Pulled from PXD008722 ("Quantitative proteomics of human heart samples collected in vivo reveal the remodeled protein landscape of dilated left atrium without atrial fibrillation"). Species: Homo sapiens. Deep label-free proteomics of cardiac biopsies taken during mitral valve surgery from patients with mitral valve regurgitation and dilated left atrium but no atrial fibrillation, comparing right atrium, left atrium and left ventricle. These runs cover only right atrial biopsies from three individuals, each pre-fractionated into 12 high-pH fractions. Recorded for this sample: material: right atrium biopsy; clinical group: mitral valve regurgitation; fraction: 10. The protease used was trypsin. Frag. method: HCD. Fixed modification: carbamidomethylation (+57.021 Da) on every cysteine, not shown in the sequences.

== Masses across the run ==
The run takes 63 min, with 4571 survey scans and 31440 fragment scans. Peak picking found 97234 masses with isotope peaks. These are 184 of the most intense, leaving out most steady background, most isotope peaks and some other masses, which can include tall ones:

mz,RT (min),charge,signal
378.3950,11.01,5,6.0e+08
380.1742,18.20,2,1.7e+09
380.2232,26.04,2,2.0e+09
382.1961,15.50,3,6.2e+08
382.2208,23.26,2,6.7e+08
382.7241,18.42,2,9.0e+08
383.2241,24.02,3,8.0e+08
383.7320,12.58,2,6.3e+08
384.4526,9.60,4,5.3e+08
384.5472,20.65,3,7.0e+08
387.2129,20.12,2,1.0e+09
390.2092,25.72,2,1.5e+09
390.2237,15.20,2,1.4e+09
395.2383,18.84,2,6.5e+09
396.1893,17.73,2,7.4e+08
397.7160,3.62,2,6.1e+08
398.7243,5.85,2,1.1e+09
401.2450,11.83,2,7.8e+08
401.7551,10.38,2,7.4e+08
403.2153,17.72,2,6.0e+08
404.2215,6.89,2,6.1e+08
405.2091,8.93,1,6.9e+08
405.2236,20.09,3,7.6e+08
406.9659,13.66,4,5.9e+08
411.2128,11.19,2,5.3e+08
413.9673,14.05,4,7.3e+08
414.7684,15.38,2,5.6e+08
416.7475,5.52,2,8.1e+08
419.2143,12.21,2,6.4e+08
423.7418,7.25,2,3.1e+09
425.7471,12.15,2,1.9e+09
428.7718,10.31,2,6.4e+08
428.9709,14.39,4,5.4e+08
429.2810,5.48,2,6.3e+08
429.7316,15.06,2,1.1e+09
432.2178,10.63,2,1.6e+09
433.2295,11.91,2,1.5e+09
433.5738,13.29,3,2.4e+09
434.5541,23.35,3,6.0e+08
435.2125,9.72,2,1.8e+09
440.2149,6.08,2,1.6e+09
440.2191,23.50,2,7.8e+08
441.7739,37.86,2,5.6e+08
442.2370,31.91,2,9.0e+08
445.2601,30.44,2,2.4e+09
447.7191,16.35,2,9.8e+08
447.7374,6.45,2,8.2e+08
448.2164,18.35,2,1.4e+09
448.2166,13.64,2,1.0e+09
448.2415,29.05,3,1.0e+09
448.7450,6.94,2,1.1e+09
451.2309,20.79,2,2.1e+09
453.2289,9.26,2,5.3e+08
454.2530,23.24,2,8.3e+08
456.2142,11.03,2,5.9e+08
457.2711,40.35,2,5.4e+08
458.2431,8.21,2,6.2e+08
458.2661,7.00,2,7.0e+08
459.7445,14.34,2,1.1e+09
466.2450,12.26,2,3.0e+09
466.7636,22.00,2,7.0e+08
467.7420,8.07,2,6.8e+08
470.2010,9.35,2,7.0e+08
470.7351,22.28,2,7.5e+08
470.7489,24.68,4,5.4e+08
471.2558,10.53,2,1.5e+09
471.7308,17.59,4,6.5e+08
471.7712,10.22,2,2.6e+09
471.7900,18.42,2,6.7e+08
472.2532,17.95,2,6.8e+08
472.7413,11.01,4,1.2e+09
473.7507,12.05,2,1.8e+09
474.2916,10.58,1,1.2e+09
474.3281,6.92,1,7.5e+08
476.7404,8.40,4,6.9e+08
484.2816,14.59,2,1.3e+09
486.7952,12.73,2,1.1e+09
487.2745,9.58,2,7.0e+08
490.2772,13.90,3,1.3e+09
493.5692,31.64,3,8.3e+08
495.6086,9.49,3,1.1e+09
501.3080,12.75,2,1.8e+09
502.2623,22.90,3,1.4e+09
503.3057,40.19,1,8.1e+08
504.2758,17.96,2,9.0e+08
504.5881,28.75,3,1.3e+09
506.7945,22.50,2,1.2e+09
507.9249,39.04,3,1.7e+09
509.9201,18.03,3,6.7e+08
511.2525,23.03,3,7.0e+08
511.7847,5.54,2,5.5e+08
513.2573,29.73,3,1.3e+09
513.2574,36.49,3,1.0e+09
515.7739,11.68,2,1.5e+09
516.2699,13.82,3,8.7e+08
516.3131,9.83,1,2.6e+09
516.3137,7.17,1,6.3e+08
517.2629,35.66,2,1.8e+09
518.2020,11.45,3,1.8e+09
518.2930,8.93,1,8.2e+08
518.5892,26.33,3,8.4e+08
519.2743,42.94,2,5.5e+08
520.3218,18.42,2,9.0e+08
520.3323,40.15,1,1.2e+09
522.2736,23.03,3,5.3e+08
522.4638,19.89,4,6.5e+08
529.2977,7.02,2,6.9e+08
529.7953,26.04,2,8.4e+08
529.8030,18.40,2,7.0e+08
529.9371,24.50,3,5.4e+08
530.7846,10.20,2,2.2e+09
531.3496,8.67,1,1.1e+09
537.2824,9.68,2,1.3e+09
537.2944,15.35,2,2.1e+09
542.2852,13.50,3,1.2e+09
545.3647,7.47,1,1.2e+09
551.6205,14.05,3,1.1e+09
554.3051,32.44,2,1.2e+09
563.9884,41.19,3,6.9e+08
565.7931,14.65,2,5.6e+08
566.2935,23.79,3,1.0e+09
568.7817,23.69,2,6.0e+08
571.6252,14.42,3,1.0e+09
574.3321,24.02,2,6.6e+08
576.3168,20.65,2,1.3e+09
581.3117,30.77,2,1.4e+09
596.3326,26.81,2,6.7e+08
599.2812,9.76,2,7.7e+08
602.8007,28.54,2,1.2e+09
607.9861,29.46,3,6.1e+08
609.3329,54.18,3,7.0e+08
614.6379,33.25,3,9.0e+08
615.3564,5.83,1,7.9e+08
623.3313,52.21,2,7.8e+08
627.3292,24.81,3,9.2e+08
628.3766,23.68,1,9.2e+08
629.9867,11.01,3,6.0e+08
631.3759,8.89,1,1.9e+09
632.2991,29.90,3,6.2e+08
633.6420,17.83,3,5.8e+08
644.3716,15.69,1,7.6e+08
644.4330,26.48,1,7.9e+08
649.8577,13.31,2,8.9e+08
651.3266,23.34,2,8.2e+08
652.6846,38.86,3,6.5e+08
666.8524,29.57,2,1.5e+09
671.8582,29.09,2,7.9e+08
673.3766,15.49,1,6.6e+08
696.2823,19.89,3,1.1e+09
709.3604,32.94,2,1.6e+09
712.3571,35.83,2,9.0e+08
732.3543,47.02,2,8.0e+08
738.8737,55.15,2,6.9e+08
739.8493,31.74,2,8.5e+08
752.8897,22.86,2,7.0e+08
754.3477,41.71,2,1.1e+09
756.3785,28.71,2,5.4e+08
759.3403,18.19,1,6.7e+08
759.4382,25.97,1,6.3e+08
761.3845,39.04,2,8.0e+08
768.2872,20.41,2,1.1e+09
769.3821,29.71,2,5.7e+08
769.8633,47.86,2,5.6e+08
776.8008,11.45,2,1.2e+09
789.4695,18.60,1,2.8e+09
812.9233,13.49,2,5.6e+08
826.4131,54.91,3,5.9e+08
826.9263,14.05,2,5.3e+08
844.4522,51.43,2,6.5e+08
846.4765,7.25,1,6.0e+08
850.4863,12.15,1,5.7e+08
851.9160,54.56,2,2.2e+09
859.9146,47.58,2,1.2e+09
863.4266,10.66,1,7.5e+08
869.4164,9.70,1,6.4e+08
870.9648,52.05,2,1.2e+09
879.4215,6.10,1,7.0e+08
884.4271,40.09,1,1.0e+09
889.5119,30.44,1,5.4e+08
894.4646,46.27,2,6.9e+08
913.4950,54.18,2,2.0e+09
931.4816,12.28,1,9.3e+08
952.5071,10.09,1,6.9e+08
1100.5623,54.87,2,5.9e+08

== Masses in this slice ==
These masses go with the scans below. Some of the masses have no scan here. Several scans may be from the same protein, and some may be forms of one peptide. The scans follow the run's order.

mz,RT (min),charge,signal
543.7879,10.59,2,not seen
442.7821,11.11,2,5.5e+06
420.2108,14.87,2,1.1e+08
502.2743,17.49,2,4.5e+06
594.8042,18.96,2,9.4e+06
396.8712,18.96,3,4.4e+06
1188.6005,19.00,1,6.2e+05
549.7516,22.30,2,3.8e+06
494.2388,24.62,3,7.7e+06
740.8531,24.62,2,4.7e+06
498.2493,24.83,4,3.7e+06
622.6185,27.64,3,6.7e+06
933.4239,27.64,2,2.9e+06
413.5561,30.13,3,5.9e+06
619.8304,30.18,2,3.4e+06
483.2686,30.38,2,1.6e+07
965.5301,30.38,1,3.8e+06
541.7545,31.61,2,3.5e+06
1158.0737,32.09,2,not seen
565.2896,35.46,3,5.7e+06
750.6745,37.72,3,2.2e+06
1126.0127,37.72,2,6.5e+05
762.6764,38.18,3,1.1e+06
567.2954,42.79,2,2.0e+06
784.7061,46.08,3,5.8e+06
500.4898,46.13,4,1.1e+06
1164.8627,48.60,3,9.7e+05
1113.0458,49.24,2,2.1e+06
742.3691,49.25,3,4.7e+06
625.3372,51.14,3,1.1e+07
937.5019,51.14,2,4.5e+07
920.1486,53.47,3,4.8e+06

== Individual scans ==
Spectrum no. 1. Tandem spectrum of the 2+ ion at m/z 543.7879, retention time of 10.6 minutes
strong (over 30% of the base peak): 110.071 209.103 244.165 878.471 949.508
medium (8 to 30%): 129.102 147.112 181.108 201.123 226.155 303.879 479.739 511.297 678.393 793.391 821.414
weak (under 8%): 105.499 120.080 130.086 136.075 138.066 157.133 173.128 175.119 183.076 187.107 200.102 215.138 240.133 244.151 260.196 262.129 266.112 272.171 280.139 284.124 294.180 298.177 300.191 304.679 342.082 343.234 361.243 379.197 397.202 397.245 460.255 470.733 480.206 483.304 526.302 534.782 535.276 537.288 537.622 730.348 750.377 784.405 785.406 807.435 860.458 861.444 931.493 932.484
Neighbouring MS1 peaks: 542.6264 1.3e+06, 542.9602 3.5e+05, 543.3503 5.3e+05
Candidate peptides:
* HAAELRDFK, probability 0.99
From: Olfactomedin-like protein 3 (OLFML3, Q9NRN5)
Marked peaks: 110.071 imm(H); 120.080 imm(F); 129.102 y1-H2O; 130.086 y1-NH3; 147.112 y1; 181.108 a2; 209.103 b2; 262.129 b3-H2O; 280.139 b3; 294.180 y2; 397.202 b7²⁺; 470.733 b8²⁺; 534.782 p-H2O²⁺; 535.276 p-NH3²⁺; 678.393 y5; 793.391 b7; 807.435 y6; 860.458 y7-H2O; 861.444 y7-NH3; 878.471 y7; 931.493 y8-H2O; 932.484 y8-NH3; 949.508 y8

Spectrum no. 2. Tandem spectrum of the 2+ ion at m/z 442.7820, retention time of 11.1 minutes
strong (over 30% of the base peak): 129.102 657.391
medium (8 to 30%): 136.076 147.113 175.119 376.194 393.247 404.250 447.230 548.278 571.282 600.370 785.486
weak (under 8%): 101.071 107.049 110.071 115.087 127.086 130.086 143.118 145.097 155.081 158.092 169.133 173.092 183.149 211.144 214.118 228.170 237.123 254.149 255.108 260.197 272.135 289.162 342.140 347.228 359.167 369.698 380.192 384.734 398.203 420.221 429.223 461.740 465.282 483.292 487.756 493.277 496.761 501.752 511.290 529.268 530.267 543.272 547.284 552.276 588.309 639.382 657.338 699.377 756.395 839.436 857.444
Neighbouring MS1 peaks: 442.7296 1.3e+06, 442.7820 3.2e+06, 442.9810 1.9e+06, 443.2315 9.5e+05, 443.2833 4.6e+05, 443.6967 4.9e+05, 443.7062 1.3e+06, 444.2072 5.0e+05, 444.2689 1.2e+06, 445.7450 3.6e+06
Candidate peptides:
* VKGPVGSLK, probability 0.99
From: Ubiquitin carboxyl-terminal hydrolase 47 (USP47, Q96K76)
Marked peaks: 129.102 y1-H2O; 130.086 y1-NH3; 147.113 y1; 211.144 b2-NH3; 228.170 b2; 254.149 int GPV; 260.197 y2; 347.228 y3; 384.734 y8-NH3²⁺; 393.247 y8²⁺; 404.250 y4; 600.370 y6; 639.382 y7-H2O; 657.391 y7; 785.486 y8

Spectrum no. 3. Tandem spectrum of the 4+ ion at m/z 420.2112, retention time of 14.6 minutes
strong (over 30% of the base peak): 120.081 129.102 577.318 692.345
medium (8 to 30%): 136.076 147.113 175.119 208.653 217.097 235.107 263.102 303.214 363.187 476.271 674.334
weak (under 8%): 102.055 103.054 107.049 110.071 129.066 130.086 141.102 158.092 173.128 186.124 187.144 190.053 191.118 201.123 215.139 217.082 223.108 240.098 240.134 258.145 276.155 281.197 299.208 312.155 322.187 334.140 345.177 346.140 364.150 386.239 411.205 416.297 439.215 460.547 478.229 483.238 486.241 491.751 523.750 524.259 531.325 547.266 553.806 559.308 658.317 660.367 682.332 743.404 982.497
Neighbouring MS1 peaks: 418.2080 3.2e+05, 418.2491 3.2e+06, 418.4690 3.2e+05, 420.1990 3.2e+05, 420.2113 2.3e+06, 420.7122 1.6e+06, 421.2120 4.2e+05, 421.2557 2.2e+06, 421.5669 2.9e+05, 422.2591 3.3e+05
Candidate peptides: none found

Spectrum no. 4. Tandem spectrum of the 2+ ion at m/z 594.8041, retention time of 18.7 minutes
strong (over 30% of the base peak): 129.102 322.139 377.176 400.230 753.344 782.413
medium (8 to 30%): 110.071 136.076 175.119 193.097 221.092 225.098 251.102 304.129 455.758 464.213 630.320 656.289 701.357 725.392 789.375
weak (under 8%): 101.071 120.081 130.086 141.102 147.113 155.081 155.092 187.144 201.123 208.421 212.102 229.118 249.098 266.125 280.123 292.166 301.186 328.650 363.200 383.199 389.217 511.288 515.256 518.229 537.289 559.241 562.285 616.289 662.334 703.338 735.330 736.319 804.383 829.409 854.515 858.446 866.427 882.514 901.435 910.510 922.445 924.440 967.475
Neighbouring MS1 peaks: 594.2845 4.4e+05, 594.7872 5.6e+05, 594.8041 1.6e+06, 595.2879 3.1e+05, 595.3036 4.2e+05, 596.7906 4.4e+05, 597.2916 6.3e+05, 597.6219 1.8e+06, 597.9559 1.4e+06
Candidate peptides:
* DYKGPLDPQR, probability 0.99
From: Myomesin-3 (MYOM3, Q5VTT5)
Marked peaks: 101.071 imm(Q); 136.076 imm(Y); 175.119 y1; 251.102 a2; 363.200 y6²⁺; 383.199 y3-NH3; 400.230 y3; 455.758 y8²⁺; 464.213 b4; 515.256 y4; 537.289 y9²⁺; 725.392 y6; 782.413 y7; 789.375 b7; 910.510 y8

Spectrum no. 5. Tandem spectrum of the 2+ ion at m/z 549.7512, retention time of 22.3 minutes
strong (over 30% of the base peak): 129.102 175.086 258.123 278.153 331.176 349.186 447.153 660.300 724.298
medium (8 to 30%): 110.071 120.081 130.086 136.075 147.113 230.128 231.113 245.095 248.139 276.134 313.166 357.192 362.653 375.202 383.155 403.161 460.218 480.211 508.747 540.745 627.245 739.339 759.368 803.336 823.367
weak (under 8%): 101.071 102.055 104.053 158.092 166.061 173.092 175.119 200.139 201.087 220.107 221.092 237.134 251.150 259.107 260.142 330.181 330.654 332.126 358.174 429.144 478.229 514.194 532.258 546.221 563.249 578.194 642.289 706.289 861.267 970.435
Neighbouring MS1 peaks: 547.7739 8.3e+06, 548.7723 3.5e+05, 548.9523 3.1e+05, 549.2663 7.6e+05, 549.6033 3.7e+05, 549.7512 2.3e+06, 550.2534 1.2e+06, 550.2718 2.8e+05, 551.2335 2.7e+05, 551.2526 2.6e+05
Candidate peptides:
* QFVPM[Oxidation]SDMK, probability 0.99
From: Titin (TTN, Q8WZ42)
Marked peaks: 101.071 a1; 104.053 imm(M); 120.081 imm(F); 129.102 y1-H2O; 130.086 y1-NH3; 147.113 y1; 245.095 int PM[Oxidation]; 248.139 a2; 258.123 b2-H2O; 259.107 b2-NH3; 260.142 y2-H2O; 276.134 b2; 278.153 y2; 330.654 y6-CH4SO²⁺; 332.126 int PM[Oxidation]S; 357.192 b3-H2O; 358.174 b3-NH3; 362.653 y6²⁺; 375.202 b3; 447.153 int PM[Oxidation]SD; 480.211 y4; 540.745 p-H2O²⁺; 563.249 y5-CH4SO; 578.194 int PM[Oxidation]SDM; 627.245 y5; 660.300 y6-CH4SO; 706.289 y6-H2O; 724.298 y6; 759.368 y7-CH4SO; 803.336 b7-H2O; 823.367 y7; 970.435 y8

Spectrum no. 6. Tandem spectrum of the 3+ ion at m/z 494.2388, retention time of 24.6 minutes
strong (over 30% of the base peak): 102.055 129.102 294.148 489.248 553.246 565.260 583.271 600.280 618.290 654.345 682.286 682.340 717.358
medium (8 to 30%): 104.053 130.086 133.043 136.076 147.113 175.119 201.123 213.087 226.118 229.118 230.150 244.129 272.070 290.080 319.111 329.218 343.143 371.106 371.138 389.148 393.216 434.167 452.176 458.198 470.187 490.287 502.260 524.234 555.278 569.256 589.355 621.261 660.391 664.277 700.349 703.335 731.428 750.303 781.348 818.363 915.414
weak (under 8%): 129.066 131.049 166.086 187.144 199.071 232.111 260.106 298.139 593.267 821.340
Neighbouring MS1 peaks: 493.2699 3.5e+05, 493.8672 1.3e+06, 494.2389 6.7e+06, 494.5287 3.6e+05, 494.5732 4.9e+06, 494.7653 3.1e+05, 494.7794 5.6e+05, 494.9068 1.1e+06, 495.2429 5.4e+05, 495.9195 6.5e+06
Candidate peptides:
* EDDKLVVECVM[Oxidation]K, probability 0.99
From: Fatty acid-binding protein, adipocyte (FABP4, P15090)
Marked peaks: 102.055 a1; 104.053 imm(M); 129.102 y1-H2O; 130.086 y1-NH3; 133.043 imm(C(cam)); 147.113 y1; 230.150 y2-CH4SO; 294.148 y2; 329.218 y3-CH4SO; 371.138 int VEC-H2O; 389.148 int VEC; 393.216 y3; 470.187 b4-H2O; 489.248 y4-CH4SO; 553.246 y4; 583.271 b5-H2O; 618.290 y5-CH4SO; 664.277 y5-H2O; 682.286 y5; 682.340 b6-H2O; 700.349 b6; 717.358 y6-CH4SO

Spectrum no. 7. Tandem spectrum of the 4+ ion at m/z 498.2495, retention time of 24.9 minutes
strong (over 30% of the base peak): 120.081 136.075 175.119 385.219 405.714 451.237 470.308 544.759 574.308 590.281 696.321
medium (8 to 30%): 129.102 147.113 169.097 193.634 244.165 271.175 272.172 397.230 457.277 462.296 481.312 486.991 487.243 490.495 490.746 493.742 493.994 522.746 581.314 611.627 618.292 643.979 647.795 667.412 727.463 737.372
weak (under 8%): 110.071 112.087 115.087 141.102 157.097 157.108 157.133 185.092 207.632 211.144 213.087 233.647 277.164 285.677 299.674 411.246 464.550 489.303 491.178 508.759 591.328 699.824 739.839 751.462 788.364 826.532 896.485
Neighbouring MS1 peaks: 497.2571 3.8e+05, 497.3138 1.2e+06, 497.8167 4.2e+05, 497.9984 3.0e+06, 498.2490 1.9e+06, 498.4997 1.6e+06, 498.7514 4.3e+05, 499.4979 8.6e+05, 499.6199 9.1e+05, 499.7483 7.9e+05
Candidate peptides:
* RRTPSPDYDFYYRPR at M+1, probability 0.99
From: Titin (TTN, Q8WZ42)
Marked peaks: 112.087 imm(R-NH3); 120.081 imm(F); 136.075 imm(Y); 157.097 int PS-CO; 157.108 b2²⁺; 175.119 y1; 185.092 int PS; 207.632 b3²⁺; 213.087 int PD; 272.172 y2; 299.674 b5²⁺; 397.230 b3-NH3; 405.714 b7²⁺; 411.246 y3-NH3; 451.237 y6²⁺; 464.550 y10³⁺; 487.243 b8²⁺; 491.178 int PDYD; 493.742 p-NH3⁴⁺; 493.994 p-NH3⁴⁺+i; 544.759 b9²⁺; 574.308 y4-NH3; 581.314 b5-NH3; 590.281 y8²⁺; 611.627 y14³⁺; 618.292 b10²⁺; 647.795 y9²⁺; 696.321 y10²⁺; 699.824 b11²⁺; 737.372 y5-NH3; 739.839 y11²⁺; 788.364 y12²⁺

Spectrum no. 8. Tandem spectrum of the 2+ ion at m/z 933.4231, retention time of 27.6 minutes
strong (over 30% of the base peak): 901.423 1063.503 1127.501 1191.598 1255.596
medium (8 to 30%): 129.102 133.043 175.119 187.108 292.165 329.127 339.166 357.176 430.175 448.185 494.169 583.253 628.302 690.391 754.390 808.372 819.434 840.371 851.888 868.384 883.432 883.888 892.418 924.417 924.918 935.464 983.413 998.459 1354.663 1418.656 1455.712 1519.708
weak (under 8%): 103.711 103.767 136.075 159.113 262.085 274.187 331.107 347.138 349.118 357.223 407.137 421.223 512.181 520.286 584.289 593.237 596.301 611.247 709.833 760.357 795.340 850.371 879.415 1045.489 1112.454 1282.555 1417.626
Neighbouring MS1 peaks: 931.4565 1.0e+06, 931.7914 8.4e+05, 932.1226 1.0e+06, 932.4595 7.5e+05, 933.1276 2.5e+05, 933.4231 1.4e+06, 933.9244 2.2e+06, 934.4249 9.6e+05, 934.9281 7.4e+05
Candidate peptides:
* VSCTYKEDEGLYM[Oxidation]VR, probability 0.99
From: Myomesin-3 (MYOM3, Q5VTT5)
Marked peaks: 133.043 imm(C(cam)); 136.075 imm(Y); 159.113 a2; 175.119 y1; 187.108 b2; 262.085 int CT; 274.187 y2; 292.165 int YK; 329.127 b3-H2O; 331.107 int SCT-H2O; 347.138 b3; 349.118 int SCT; 357.223 y3-CH4SO; 421.223 y3; 430.175 b4-H2O; 448.185 b4; 512.181 int SCTY; 520.286 y4-CH4SO; 583.253 a5; 584.289 y4; 593.237 b5-H2O; 596.301 y10-CH4SO²⁺; 611.247 b5; 628.302 y10²⁺; 690.391 y6-CH4SO; 709.833 y11²⁺; 754.390 y6; 760.357 y12²⁺; 808.372 y13-CH4SO²⁺; 819.434 y7-CH4SO; 840.371 y13²⁺; 850.371 b7-H2O; 851.888 y14-CH4SO²⁺; 868.384 b7; 883.432 y7; 883.888 y14²⁺; 901.423 p-CH4SO²⁺; 924.417 p-H2O²⁺; 924.918 p-H2O²⁺+i; 983.413 b8; 998.459 y8; 1063.503 y9-CH4SO; 1112.454 b9; 1127.501 y9; 1191.598 y10-CH4SO; 1255.596 y10; 1282.555 b11; 1354.663 y11-CH4SO; 1418.656 y11; 1455.712 y12-CH4SO; 1519.708 y12

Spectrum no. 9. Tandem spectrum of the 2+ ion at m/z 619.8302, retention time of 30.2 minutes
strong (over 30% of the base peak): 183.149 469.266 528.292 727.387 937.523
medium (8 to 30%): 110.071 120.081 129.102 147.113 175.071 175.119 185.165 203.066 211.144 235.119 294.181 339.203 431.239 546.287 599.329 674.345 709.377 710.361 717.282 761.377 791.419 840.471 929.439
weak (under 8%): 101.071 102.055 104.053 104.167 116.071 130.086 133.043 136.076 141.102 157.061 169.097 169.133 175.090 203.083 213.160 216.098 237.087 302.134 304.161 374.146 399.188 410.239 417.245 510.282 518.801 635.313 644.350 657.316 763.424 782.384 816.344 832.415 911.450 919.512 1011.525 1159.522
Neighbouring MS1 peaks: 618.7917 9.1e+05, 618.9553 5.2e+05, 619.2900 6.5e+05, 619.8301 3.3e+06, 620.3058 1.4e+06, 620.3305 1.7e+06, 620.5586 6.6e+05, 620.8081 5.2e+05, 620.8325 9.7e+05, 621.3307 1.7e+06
Candidate peptides:
* SDVPIQAPHFK, probability 0.99
From: Titin (TTN, Q8WZ42)
Marked peaks: 101.071 imm(Q); 110.071 imm(H); 120.081 imm(F); 129.102 y1-H2O; 130.086 y1-NH3; 141.102 int AP-CO; 147.113 y1; 169.097 int AP; 175.071 a2; 183.149 int PI-CO; 203.066 b2; 211.144 int PI; 235.119 int PH; 294.181 y2; 302.134 b3; 339.203 int PIQ; 399.188 b4; 410.239 int PIQA; 431.239 y3; 469.266 y8²⁺; 510.282 y9-NH3²⁺; 518.801 y9²⁺; 528.292 y4; 599.329 y5; 644.350 int PIQAPH; 710.361 y6-NH3; 727.387 y6; 840.471 y7; 937.523 y8

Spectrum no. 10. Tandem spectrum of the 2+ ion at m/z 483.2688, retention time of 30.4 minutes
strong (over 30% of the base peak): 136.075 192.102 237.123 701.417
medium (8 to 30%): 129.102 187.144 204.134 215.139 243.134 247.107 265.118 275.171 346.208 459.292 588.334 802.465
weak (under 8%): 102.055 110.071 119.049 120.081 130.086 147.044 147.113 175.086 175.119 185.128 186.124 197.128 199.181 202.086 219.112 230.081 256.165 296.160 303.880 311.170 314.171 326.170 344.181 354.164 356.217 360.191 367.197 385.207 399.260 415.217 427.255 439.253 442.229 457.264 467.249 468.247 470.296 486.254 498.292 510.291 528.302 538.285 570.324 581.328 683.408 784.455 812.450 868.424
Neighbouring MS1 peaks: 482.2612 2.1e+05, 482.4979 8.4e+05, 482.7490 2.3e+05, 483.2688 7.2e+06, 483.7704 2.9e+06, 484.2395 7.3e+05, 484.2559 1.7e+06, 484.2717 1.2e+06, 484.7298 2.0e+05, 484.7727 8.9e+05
Candidate peptides:
* YTLEIAAGK, probability 0.99
From: Myomesin-3 (MYOM3, Q5VTT5)
Marked peaks: 102.055 imm(E); 129.102 y1-H2O; 130.086 y1-NH3; 136.075 imm(Y); 147.113 y1; 185.128 int IA; 186.124 y2-H2O; 187.144 int TL-CO; 197.128 int TL-H2O; 204.134 y2; 215.139 int TL; 237.123 a2; 243.134 int LE; 247.107 b2-H2O; 256.165 int IAA; 265.118 b2; 275.171 y3; 296.160 int EIA-H2O; 314.171 int EIA; 326.170 int TLE-H2O; 344.181 int TLE; 346.208 y4; 356.217 int LEI; 360.191 b3-H2O; 385.207 int EIAA; 427.255 int LEIA; 457.264 int TLEI; 459.292 y5; 570.324 y6-H2O; 588.334 y6; 683.408 y7-H2O; 701.417 y7; 784.455 y8-H2O; 802.465 y8

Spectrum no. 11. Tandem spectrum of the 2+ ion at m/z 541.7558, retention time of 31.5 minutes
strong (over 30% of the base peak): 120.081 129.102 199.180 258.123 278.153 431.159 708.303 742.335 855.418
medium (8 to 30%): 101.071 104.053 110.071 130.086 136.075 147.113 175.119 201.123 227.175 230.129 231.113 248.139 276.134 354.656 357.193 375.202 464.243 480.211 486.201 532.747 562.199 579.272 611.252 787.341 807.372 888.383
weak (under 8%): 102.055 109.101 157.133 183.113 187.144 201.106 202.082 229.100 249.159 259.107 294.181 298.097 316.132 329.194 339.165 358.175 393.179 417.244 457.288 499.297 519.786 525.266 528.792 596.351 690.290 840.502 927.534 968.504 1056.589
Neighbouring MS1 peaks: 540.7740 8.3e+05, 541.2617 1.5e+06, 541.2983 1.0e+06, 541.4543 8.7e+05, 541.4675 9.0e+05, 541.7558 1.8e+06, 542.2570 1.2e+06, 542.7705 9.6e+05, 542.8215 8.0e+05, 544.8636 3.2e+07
Compared with scan 5, this peptide measures about 15.99 Da lighter. Shared peaks include that scan's b2, b3, y1, y2 and y4. Shifted by that mass, divided by the ion's charge: that scan's y5 to 611.252, y6 to 708.303, y6²⁺ to 354.656, y7 to 807.372.
Candidate peptides:
* QFVPMSDMK, probability 0.99
From: Titin (TTN, Q8WZ42)
Marked peaks: 101.071 a1; 104.053 imm(M); 120.081 imm(F); 129.102 y1-H2O; 130.086 y1-NH3; 147.113 y1; 201.106 int PM-CO; 229.100 int PM; 248.139 a2; 258.123 b2-H2O; 259.107 b2-NH3; 276.134 b2; 278.153 y2; 316.132 int PMS; 354.656 y6²⁺; 357.193 b3-H2O; 358.175 b3-NH3; 375.202 b3; 393.179 y3; 431.159 int PMSD; 480.211 y4; 532.747 p-H2O²⁺; 562.199 int PMSDM; 611.252 y5; 690.290 y6-H2O; 708.303 y6; 787.341 b7-H2O; 807.372 y7

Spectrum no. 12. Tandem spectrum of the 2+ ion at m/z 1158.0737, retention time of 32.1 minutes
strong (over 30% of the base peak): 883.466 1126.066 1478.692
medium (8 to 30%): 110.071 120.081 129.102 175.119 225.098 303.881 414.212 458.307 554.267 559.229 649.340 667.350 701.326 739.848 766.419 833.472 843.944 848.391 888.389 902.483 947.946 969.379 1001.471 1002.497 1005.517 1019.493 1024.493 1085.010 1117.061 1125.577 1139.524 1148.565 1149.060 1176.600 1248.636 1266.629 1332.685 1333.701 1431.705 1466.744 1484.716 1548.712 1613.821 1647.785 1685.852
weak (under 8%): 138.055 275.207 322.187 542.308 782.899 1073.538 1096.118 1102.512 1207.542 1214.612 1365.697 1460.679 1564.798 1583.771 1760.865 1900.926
Candidate peptides:
* SHSNKLVTDCVAAM[Oxidation]NPDAVLR at M+1, probability 0.85
From: 3'(2'),5'-bisphosphate nucleotidase 1 (BPNT1, O95861)
Marked peaks: 110.071 imm(H); 175.119 y1; 225.098 b2; 458.307 y4; 554.267 b5; 649.340 b6-H2O; 667.350 b6; 766.419 b7; 1002.497 y9; 1073.538 y10; 1148.565 p-H2O²⁺; 1149.060 p-NH3²⁺; 1484.716 y14-CH4SO; 1548.712 y14; 1647.785 y15; 1760.865 y16

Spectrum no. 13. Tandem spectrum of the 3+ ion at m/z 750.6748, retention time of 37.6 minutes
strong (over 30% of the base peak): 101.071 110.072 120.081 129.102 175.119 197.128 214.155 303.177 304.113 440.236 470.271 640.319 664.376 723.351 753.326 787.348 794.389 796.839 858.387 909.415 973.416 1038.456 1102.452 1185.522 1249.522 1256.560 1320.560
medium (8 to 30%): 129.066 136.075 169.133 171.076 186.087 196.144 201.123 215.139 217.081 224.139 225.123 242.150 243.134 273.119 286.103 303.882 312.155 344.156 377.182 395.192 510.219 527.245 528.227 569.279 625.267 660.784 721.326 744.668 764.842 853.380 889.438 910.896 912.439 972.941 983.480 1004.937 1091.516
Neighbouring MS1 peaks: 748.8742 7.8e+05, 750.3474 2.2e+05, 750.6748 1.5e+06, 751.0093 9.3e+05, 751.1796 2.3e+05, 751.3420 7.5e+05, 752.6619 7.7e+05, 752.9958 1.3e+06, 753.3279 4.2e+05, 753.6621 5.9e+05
Candidate peptides:
* QLSTDLSGQAFEDAM[Oxidation]AEHQR, probability 0.99
From: Myomesin-3 (MYOM3, Q5VTT5)
Marked peaks: 101.071 a1; 110.072 imm(H); 120.081 imm(F); 175.119 y1; 186.087 int GQ; 201.123 int LS; 214.155 a2; 217.081 int TD; 224.139 b2-H2O; 225.123 b2-NH3; 242.150 b2; 273.119 int SGQ; 286.103 int STD-H2O; 303.177 y2; 304.113 int STD; 312.155 b3-NH3; 344.156 int SGQA; 440.236 y3; 527.245 b5-H2O; 528.227 b5-NH3; 569.279 y4; 625.267 y10²⁺; 640.319 y5; 660.784 y11²⁺; 721.326 y13-CH4SO²⁺; 723.351 y6-CH4SO; 744.668 p-H2O³⁺; 753.326 y13²⁺; 764.842 y14-CH4SO²⁺; 787.348 y6; 794.389 y7-CH4SO; 796.839 y14²⁺; 853.380 y15²⁺; 858.387 y7; 909.415 y8-CH4SO; 910.896 y16²⁺; 912.439 b9-H2O; 972.941 y18-CH4SO²⁺; 973.416 y8; 983.480 b10-H2O; 1004.937 y18²⁺; 1038.456 b19²⁺; 1102.452 y9; 1185.522 y10-CH4SO; 1249.522 y10; 1256.560 y11-CH4SO; 1320.560 y11

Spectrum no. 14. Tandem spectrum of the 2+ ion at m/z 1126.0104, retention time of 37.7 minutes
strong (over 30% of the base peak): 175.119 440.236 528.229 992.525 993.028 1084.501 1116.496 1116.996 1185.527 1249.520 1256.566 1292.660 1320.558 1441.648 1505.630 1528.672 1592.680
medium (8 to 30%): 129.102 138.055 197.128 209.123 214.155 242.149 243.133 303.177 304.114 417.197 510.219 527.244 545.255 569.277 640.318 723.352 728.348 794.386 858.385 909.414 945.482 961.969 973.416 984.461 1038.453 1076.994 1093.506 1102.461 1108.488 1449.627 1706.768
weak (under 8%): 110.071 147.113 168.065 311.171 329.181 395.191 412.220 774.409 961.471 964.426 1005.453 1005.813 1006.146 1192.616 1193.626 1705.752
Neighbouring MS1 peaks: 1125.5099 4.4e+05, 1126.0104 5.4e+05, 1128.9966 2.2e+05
Candidate peptides:
* QLSTDLSGQAFEDAM[Oxidation]AEHQR at M+1, probability 0.99
From: Myomesin-3 (MYOM3, Q5VTT5)
Marked peaks: 110.071 imm(H); 175.119 y1; 214.155 a2; 242.149 b2; 303.177 y2; 304.114 int STD; 311.171 b3-H2O; 329.181 b3; 412.220 b4-H2O; 417.197 int LSTD; 440.236 y3; 527.244 b5-H2O; 528.229 b5-NH3; 545.255 b5; 569.277 y4; 640.318 y5; 723.352 y6-CH4SO; 728.348 b7-NH3; 794.386 y7-CH4SO; 858.385 y7; 909.414 y8-CH4SO; 973.416 y8; 984.461 b10-NH3; 1038.453 b19²⁺; 1093.506 p-CH4SO²⁺; 1102.461 y9; 1116.496 p-H2O²⁺; 1116.996 p-NH3²⁺; 1185.527 y10-CH4SO; 1249.520 y10; 1256.566 y11-CH4SO; 1320.558 y11; 1441.648 y13-CH4SO; 1505.630 y13; 1528.672 y14-CH4SO; 1592.680 y14; 1705.752 y15; 1706.768 y15+i

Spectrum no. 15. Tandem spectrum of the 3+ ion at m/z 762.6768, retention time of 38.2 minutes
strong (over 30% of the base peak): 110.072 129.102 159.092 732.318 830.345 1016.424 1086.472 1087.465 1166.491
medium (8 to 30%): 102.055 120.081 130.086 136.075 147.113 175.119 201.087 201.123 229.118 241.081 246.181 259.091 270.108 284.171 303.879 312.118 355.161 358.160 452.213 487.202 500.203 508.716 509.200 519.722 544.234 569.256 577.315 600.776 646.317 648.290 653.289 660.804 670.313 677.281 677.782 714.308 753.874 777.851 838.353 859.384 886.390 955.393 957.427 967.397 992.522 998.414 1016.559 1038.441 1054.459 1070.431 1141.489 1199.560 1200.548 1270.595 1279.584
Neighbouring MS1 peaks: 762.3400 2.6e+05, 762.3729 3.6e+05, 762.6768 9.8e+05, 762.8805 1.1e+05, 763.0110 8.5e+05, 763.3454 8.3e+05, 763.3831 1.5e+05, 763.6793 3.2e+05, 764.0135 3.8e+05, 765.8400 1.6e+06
Candidate peptides:
* [Gln->pyro-Glu]-QEAEKYPGAELAWCQEEHK, probability 0.99
From: 2-oxoglutarate dehydrogenase-like, mitochondrial (OGDHL, Q9ULD0)
Marked peaks: 102.055 imm(E); 110.072 imm(H); 129.102 y1-H2O; 130.086 y1-NH3; 136.075 imm(Y); 147.113 y1; 159.092 imm(W); 201.087 int EA; 241.081 b2; 259.091 int EE; 284.171 y2; 312.118 b3; 355.161 int PGAE; 500.203 y7-NH3²⁺; 508.716 y7²⁺; 544.234 y8²⁺; 569.256 b5; 600.776 y9²⁺; 653.289 y5-NH3; 670.313 y5; 714.308 b6-H2O; 732.318 b6; 777.851 y13²⁺; 830.345 y6; 859.384 y14²⁺; 886.390 b8; 957.427 b9; 998.414 y7-H2O; 1016.424 y7; 1070.431 y8-NH3; 1086.472 b10; 1087.465 y8; 1199.560 b11; 1200.548 y9; 1270.595 b12

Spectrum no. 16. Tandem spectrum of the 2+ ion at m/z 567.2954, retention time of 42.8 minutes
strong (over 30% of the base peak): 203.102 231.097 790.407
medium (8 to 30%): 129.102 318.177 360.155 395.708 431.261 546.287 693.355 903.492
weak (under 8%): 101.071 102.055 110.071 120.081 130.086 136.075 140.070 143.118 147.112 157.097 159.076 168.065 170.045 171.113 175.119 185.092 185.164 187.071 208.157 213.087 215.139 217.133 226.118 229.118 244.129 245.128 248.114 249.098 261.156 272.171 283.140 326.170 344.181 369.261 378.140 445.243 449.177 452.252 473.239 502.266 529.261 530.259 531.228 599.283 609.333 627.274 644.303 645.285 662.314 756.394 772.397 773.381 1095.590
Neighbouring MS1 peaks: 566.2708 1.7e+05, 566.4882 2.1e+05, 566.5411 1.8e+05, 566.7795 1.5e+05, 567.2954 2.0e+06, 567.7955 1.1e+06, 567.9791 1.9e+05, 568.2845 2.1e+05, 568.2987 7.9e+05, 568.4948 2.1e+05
Candidate peptides:
* TEIPFDLGNK, probability 0.99
From: Myomesin-3 (MYOM3, Q5VTT5)
Marked peaks: 102.055 imm(E); 120.081 imm(F); 129.102 y1-H2O; 130.086 y1-NH3; 143.118 int LG-CO; 147.112 y1; 171.113 int LG; 203.102 a2; 213.087 b2-H2O; 217.133 int PF-CO; 229.118 int DL; 231.097 b2; 244.129 y2-NH3; 245.128 int PF; 261.156 y2; 318.177 y3; 326.170 b3-H2O; 344.181 b3; 360.155 int PFD; 395.708 y7²⁺; 431.261 y4; 452.252 y8²⁺; 473.239 int IPFD; 529.261 y5-NH3; 530.259 int PFDLG; 546.287 y5; 644.303 int PFDLGN; 693.355 y6; 772.397 y7-H2O; 773.381 y7-NH3; 790.407 y7; 903.492 y8

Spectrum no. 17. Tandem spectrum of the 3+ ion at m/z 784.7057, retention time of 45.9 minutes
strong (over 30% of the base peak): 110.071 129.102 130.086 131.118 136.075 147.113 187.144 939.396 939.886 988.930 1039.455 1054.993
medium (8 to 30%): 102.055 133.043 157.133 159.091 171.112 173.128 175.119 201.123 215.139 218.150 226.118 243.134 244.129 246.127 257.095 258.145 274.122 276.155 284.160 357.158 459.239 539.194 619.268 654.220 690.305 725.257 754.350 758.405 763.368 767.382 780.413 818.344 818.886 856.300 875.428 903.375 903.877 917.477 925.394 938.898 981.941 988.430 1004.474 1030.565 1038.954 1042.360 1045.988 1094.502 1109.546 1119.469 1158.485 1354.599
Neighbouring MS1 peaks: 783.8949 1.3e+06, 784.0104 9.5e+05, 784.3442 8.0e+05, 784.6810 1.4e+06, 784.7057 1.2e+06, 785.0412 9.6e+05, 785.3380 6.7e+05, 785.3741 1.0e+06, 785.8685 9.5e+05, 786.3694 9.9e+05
Candidate peptides:
* DKTEELMELTDEQRNELMK, probability 0.90
From: Ubiquitin carboxyl-terminal hydrolase 47 (USP47, Q96K76)
Marked peaks: 102.055 imm(E); 129.102 y1-H2O; 130.086 y1-NH3; 147.113 y1; 226.118 b2-H2O; 244.129 b2; 818.886 y13²⁺; 875.428 y14²⁺; 1004.474 y16²⁺; 1045.988 y17-H2O²⁺; 1054.993 y17²⁺; 1094.502 b18-H2O²⁺
Looks chimeric with: VAM[Oxidation]SHFEPNEYIHYDLLEK/3 at m/z 784.37, with 171.112 b2; 276.155 y2; 780.413 y6; 818.344 b7; 917.477 y7; 1158.485 b10

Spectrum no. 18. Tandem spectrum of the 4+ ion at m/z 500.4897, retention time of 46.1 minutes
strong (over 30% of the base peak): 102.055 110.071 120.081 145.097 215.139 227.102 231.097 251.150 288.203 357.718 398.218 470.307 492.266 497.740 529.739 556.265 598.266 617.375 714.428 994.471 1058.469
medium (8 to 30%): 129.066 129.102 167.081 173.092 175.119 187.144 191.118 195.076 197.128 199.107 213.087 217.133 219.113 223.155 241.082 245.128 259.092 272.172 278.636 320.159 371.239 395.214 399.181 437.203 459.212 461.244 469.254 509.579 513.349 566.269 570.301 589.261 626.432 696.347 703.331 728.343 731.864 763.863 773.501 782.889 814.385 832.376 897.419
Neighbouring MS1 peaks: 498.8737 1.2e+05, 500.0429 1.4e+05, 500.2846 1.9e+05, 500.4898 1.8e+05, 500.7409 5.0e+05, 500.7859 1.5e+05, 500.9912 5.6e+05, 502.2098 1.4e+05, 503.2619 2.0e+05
Candidate peptides:
* EELTAFLHPEEFPHM[Oxidation]R, probability 0.99
From: Reticulocalbin-3 (RCN3, Q96D15)
Marked peaks: 102.055 a1; 110.071 imm(H); 120.081 imm(F); 175.119 y1; 231.097 a2; 241.082 b2-H2O; 259.092 b2; 278.636 y4²⁺; 320.159 int TAF; 395.214 y3-CH4SO; 398.218 int FLH; 399.181 y9³⁺; 459.212 y3; 469.254 int AFLH; 492.266 y4-CH4SO; 497.740 y8-CH4SO²⁺; 509.579 y12³⁺; 529.739 y8²⁺; 556.265 y4; 566.269 y9-CH4SO²⁺; 589.261 y9-H2O²⁺; 598.266 y9²⁺; 696.347 y11-CH4SO²⁺; 703.331 y5; 728.343 y11²⁺; 731.864 y12-CH4SO²⁺; 763.863 y12²⁺; 814.385 y13²⁺; 832.376 y6; 897.419 y7-CH4SO; 994.471 y8-CH4SO; 1058.469 y8
Looks chimeric with: GDLPFVVPR/2 at m/z 500.29, with 272.172 y2; 371.239 y3; 470.307 y4; 617.375 y5; 714.428 y6

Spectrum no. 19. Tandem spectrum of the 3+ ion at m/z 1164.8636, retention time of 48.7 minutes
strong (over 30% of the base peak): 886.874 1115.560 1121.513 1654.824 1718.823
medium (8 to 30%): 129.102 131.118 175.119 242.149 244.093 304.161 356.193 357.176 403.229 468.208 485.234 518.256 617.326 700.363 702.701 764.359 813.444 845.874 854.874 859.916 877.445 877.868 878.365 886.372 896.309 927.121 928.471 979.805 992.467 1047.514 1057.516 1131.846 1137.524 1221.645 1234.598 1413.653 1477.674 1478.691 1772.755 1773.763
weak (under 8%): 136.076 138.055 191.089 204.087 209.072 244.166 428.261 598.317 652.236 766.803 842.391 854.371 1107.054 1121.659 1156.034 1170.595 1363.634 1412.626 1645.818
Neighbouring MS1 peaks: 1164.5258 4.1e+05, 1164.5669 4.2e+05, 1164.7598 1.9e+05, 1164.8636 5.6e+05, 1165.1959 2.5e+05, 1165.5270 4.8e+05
Candidate peptides: none found

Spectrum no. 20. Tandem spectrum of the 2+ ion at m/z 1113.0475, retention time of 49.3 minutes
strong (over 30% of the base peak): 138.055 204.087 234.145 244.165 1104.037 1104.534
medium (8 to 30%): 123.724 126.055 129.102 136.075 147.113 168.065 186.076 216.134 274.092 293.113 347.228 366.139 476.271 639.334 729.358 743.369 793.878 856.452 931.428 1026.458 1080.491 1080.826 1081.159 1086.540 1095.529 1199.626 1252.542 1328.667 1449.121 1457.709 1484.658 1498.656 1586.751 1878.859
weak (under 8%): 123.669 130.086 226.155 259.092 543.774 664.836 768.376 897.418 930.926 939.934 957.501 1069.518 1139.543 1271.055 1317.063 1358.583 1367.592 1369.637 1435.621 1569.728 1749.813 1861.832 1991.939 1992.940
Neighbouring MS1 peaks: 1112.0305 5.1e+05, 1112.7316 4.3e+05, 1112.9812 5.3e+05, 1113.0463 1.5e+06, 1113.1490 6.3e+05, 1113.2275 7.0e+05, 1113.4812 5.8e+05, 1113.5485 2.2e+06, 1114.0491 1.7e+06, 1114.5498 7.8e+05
Candidate peptides:
* QREVTEITEIEEEYEISK, probability 0.99
From: Titin (TTN, Q8WZ42)
Marked peaks: 129.102 y1-H2O; 130.086 y1-NH3; 136.075 imm(Y); 147.113 y1; 216.134 y2-H2O; 234.145 y2; 259.092 int EE; 293.113 int EY; 347.228 y3; 476.271 y4; 543.774 b9²⁺; 639.334 y5; 664.836 b11²⁺; 729.358 b12²⁺; 743.369 b6; 768.376 y6; 793.878 b13²⁺; 856.452 b7; 897.418 y7; 930.926 b15-H2O²⁺; 931.428 b15-NH3²⁺; 939.934 b15²⁺; 957.501 b8; 1026.458 y8; 1069.518 b9-NH3; 1086.540 b9; 1104.037 p-H2O²⁺; 1104.534 p-NH3²⁺; 1139.543 y9; 1199.626 b10; 1328.667 b11; 1369.637 y11; 1457.709 b12; 1569.728 b13-NH3; 1586.751 b13; 1749.813 b14; 1861.832 b15-NH3; 1878.859 b15; 1991.939 b16; 1992.940 b16+i

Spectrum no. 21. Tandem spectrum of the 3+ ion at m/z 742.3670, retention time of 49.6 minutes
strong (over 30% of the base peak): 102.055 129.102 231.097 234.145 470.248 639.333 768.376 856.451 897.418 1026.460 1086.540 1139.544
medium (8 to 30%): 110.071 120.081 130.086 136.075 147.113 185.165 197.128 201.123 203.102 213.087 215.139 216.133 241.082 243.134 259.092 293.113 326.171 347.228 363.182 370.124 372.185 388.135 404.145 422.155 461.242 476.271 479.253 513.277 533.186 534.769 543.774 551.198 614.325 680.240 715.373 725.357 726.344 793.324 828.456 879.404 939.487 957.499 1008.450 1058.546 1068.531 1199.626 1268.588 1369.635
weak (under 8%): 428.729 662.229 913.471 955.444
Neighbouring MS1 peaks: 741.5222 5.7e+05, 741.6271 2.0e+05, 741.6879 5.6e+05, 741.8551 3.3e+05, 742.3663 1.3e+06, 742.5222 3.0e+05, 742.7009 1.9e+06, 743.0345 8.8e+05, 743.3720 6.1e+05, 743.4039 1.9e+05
Same neutral mass as scan 20, in a different charge state and at about the same time. Shared peaks include scan 20's y3, y4, y5, y6, y7, y8, y9 and y11.
Candidate peptides:
* QREVTEITEIEEEYEISK, probability 0.99
From: Titin (TTN, Q8WZ42)
Marked peaks: 102.055 imm(E); 129.102 y1-H2O; 130.086 y1-NH3; 136.075 imm(Y); 147.113 y1; 197.128 int IT-H2O; 201.123 int VT; 203.102 int TE-CO; 213.087 int TE-H2O; 215.139 int IT; 216.133 y2-H2O; 231.097 int TE; 234.145 y2; 241.082 int EE-H2O; 243.134 int EI; 259.092 int EE; 293.113 int EY; 347.228 y3; 363.182 b6-H2O²⁺; 370.124 int EEE-H2O; 372.185 b6²⁺; 388.135 int EEE; 404.145 int EEY-H2O; 422.155 int EEY; 428.729 b7²⁺; 470.248 b8-H2O²⁺; 476.271 y4; 479.253 b8²⁺; 513.277 b4; 534.769 b9-H2O²⁺; 543.774 b9²⁺; 551.198 int EEEY; 614.325 b5; 639.333 y5; 725.357 b6-H2O; 726.344 b6-NH3; 768.376 y6; 828.456 a7; 856.451 b7; 879.404 y7-H2O; 897.418 y7; 939.487 b8-H2O; 957.499 b8; 1008.450 y8-H2O; 1026.460 y8; 1058.546 a9; 1068.531 b9-H2O; 1086.540 b9; 1139.544 y9; 1199.626 b10; 1268.588 y10; 1369.635 y11

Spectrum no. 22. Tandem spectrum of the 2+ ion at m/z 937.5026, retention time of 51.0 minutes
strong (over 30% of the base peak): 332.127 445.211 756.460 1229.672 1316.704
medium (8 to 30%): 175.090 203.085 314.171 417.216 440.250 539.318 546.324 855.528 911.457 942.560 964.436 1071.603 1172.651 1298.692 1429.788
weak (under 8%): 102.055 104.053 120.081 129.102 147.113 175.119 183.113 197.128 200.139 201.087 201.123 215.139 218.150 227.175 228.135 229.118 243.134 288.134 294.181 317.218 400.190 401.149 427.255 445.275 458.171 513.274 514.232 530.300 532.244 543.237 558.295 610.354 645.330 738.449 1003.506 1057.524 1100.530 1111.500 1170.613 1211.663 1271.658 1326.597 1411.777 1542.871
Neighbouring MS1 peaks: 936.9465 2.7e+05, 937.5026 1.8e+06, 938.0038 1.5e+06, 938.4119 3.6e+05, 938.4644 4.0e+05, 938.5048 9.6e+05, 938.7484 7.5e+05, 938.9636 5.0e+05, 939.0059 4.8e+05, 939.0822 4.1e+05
Candidate peptides:
* MAEILSGTESVPLTQVAK, probability 0.99
From: Titin (TTN, Q8WZ42)
Marked peaks: 102.055 imm(E); 104.053 imm(M); 129.102 y1-H2O; 147.113 y1; 175.090 a2; 197.128 int VP; 200.139 y2-H2O; 201.087 int AE; 201.123 y2-NH3; 203.085 b2; 215.139 int LT; 218.150 y2; 227.175 int IL; 228.135 int QV; 243.134 int EI; 314.171 int AEI; 317.218 y3; 332.127 b3; 417.216 a4; 427.255 int AEIL; 440.250 int PLTQ; 445.211 b4; 445.275 y4; 530.300 a5; 539.318 int PLTQV; 546.324 y5; 558.295 b5; 610.354 int PLTQVA; 645.330 b6; 738.449 y7-H2O; 756.460 y7; 855.528 y8; 942.560 y9; 1071.603 y10; 1100.530 b11-H2O; 1172.651 y11; 1211.663 y12-H2O; 1229.672 y12; 1298.692 y13-H2O; 1316.704 y13; 1411.777 y14-H2O; 1429.788 y14; 1542.871 y15

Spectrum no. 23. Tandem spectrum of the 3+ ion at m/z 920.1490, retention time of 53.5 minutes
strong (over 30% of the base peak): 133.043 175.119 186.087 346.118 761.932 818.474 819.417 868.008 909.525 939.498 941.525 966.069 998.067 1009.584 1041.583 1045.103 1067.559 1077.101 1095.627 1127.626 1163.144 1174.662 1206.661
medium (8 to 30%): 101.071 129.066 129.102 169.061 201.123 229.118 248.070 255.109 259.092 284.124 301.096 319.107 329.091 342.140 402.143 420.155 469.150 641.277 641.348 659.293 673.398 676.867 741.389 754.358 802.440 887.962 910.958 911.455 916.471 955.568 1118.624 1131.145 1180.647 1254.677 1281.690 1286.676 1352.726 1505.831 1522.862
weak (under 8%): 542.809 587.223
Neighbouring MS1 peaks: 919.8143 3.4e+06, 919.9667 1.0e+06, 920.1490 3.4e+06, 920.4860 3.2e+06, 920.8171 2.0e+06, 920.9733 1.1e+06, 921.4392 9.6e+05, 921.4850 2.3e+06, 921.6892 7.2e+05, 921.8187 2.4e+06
Candidate peptides:
* GQCSATASLM[Oxidation]VLPLVEEPSREVVLR at M+1, probability 0.99
From: Titin (TTN, Q8WZ42)
Marked peaks: 101.071 imm(Q); 133.043 imm(C(cam)); 169.061 b2-NH3; 175.119 y1; 186.087 b2; 201.123 int SL; 229.118 int VE; 248.070 int CS; 259.092 int EE; 301.096 int CSA-H2O; 319.107 int CSA; 329.091 b3-NH3; 346.118 b3; 420.155 int CSAT; 542.809 y9²⁺; 587.223 b6-H2O; 761.932 y13²⁺; 818.474 y14²⁺; 868.008 y15²⁺; 909.525 y16-CH4SO²⁺; 941.525 y16²⁺; 955.568 y8; 966.069 y17-CH4SO²⁺; 998.067 y17²⁺; 1009.584 y18-CH4SO²⁺; 1041.583 y18²⁺; 1045.103 y19-CH4SO²⁺; 1077.101 y19²⁺; 1095.627 y20-CH4SO²⁺; 1118.624 y20-H2O²⁺; 1127.626 y20²⁺; 1131.145 y21-CH4SO²⁺; 1163.144 y21²⁺; 1174.662 y22-CH4SO²⁺; 1206.661 y22²⁺; 1254.677 y23-CH4SO²⁺; 1286.676 y23²⁺; 1505.831 y13-NH3; 1522.862 y13

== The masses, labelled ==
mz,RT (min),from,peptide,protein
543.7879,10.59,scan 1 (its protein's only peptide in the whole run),HAAELRDFK,OLFML3 (rests on one peptide)
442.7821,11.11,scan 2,VKGPVGSLK,USP47
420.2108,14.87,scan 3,no label,-
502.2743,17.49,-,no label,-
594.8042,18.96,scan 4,DYKGPLDPQR,MYOM3
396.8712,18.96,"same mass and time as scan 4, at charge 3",DYKGPLDPQR,MYOM3
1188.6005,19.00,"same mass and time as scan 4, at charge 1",DYKGPLDPQR,MYOM3
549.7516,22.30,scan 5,QFVPM[Oxidation]SDMK,TTN
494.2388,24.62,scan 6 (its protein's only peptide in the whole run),EDDKLVVECVM[Oxidation]K,FABP4 (rests on one peptide)
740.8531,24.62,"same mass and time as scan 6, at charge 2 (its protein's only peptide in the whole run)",EDDKLVVECVM[Oxidation]K,FABP4 (rests on one peptide)
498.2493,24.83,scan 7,RRTPSPDYDFYYRPR at M+1,TTN
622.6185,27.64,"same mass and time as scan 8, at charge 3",VSCTYKEDEGLYM[Oxidation]VR,MYOM3
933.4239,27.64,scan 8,VSCTYKEDEGLYM[Oxidation]VR,MYOM3
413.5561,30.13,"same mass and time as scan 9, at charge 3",SDVPIQAPHFK,TTN
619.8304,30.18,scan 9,SDVPIQAPHFK,TTN
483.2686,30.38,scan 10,YTLEIAAGK,MYOM3
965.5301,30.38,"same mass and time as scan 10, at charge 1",YTLEIAAGK,MYOM3
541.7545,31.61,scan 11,QFVPMSDMK,TTN
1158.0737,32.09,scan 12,SHSNKLVTDCVAAM[Oxidation]NPDAVLR at M+1,BPNT1
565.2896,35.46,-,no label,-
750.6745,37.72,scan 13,QLSTDLSGQAFEDAM[Oxidation]AEHQR,MYOM3
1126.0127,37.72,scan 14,QLSTDLSGQAFEDAM[Oxidation]AEHQR at M+1,MYOM3
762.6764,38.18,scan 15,[Gln->pyro-Glu]-QEAEKYPGAELAWCQEEHK,OGDHL
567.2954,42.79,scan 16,TEIPFDLGNK,MYOM3
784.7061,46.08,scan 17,DKTEELMELTDEQRNELMK,USP47
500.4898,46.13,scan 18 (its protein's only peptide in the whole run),EELTAFLHPEEFPHM[Oxidation]R,RCN3 (rests on one peptide)
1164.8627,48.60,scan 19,no label,-
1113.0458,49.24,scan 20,QREVTEITEIEEEYEISK,TTN
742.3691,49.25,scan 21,QREVTEITEIEEEYEISK,TTN
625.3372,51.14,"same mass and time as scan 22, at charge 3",MAEILSGTESVPLTQVAK,TTN
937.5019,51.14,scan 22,MAEILSGTESVPLTQVAK,TTN
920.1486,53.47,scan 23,GQCSATASLM[Oxidation]VLPLVEEPSREVVLR at M+1,TTN

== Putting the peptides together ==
- Scans 2 and 17: 2 peptides of Ubiquitin carboxyl-terminal hydrolase 47 (USP47, Q96K76). These scans cover residues 859-867 and 1319-1337 of its 1375 residues.
- Scans 4, 8, 10, 13, 14 and 16: 5 peptides of Myomesin-3 (MYOM3, Q5VTT5). These scans cover residues 332-346, 477-486, 935-944, 1291-1299 and 1303-1322 of its 1437 residues.
- Scans 5, 7, 9, 11, 20, 21, 22 and 23: 6 peptides of Titin (TTN, Q8WZ42). These scans cover residues 31848-31858, 32842-32859, 32920-32928, 32996-33010, 33165-33182 and 34140-34164 of its 34350 residues.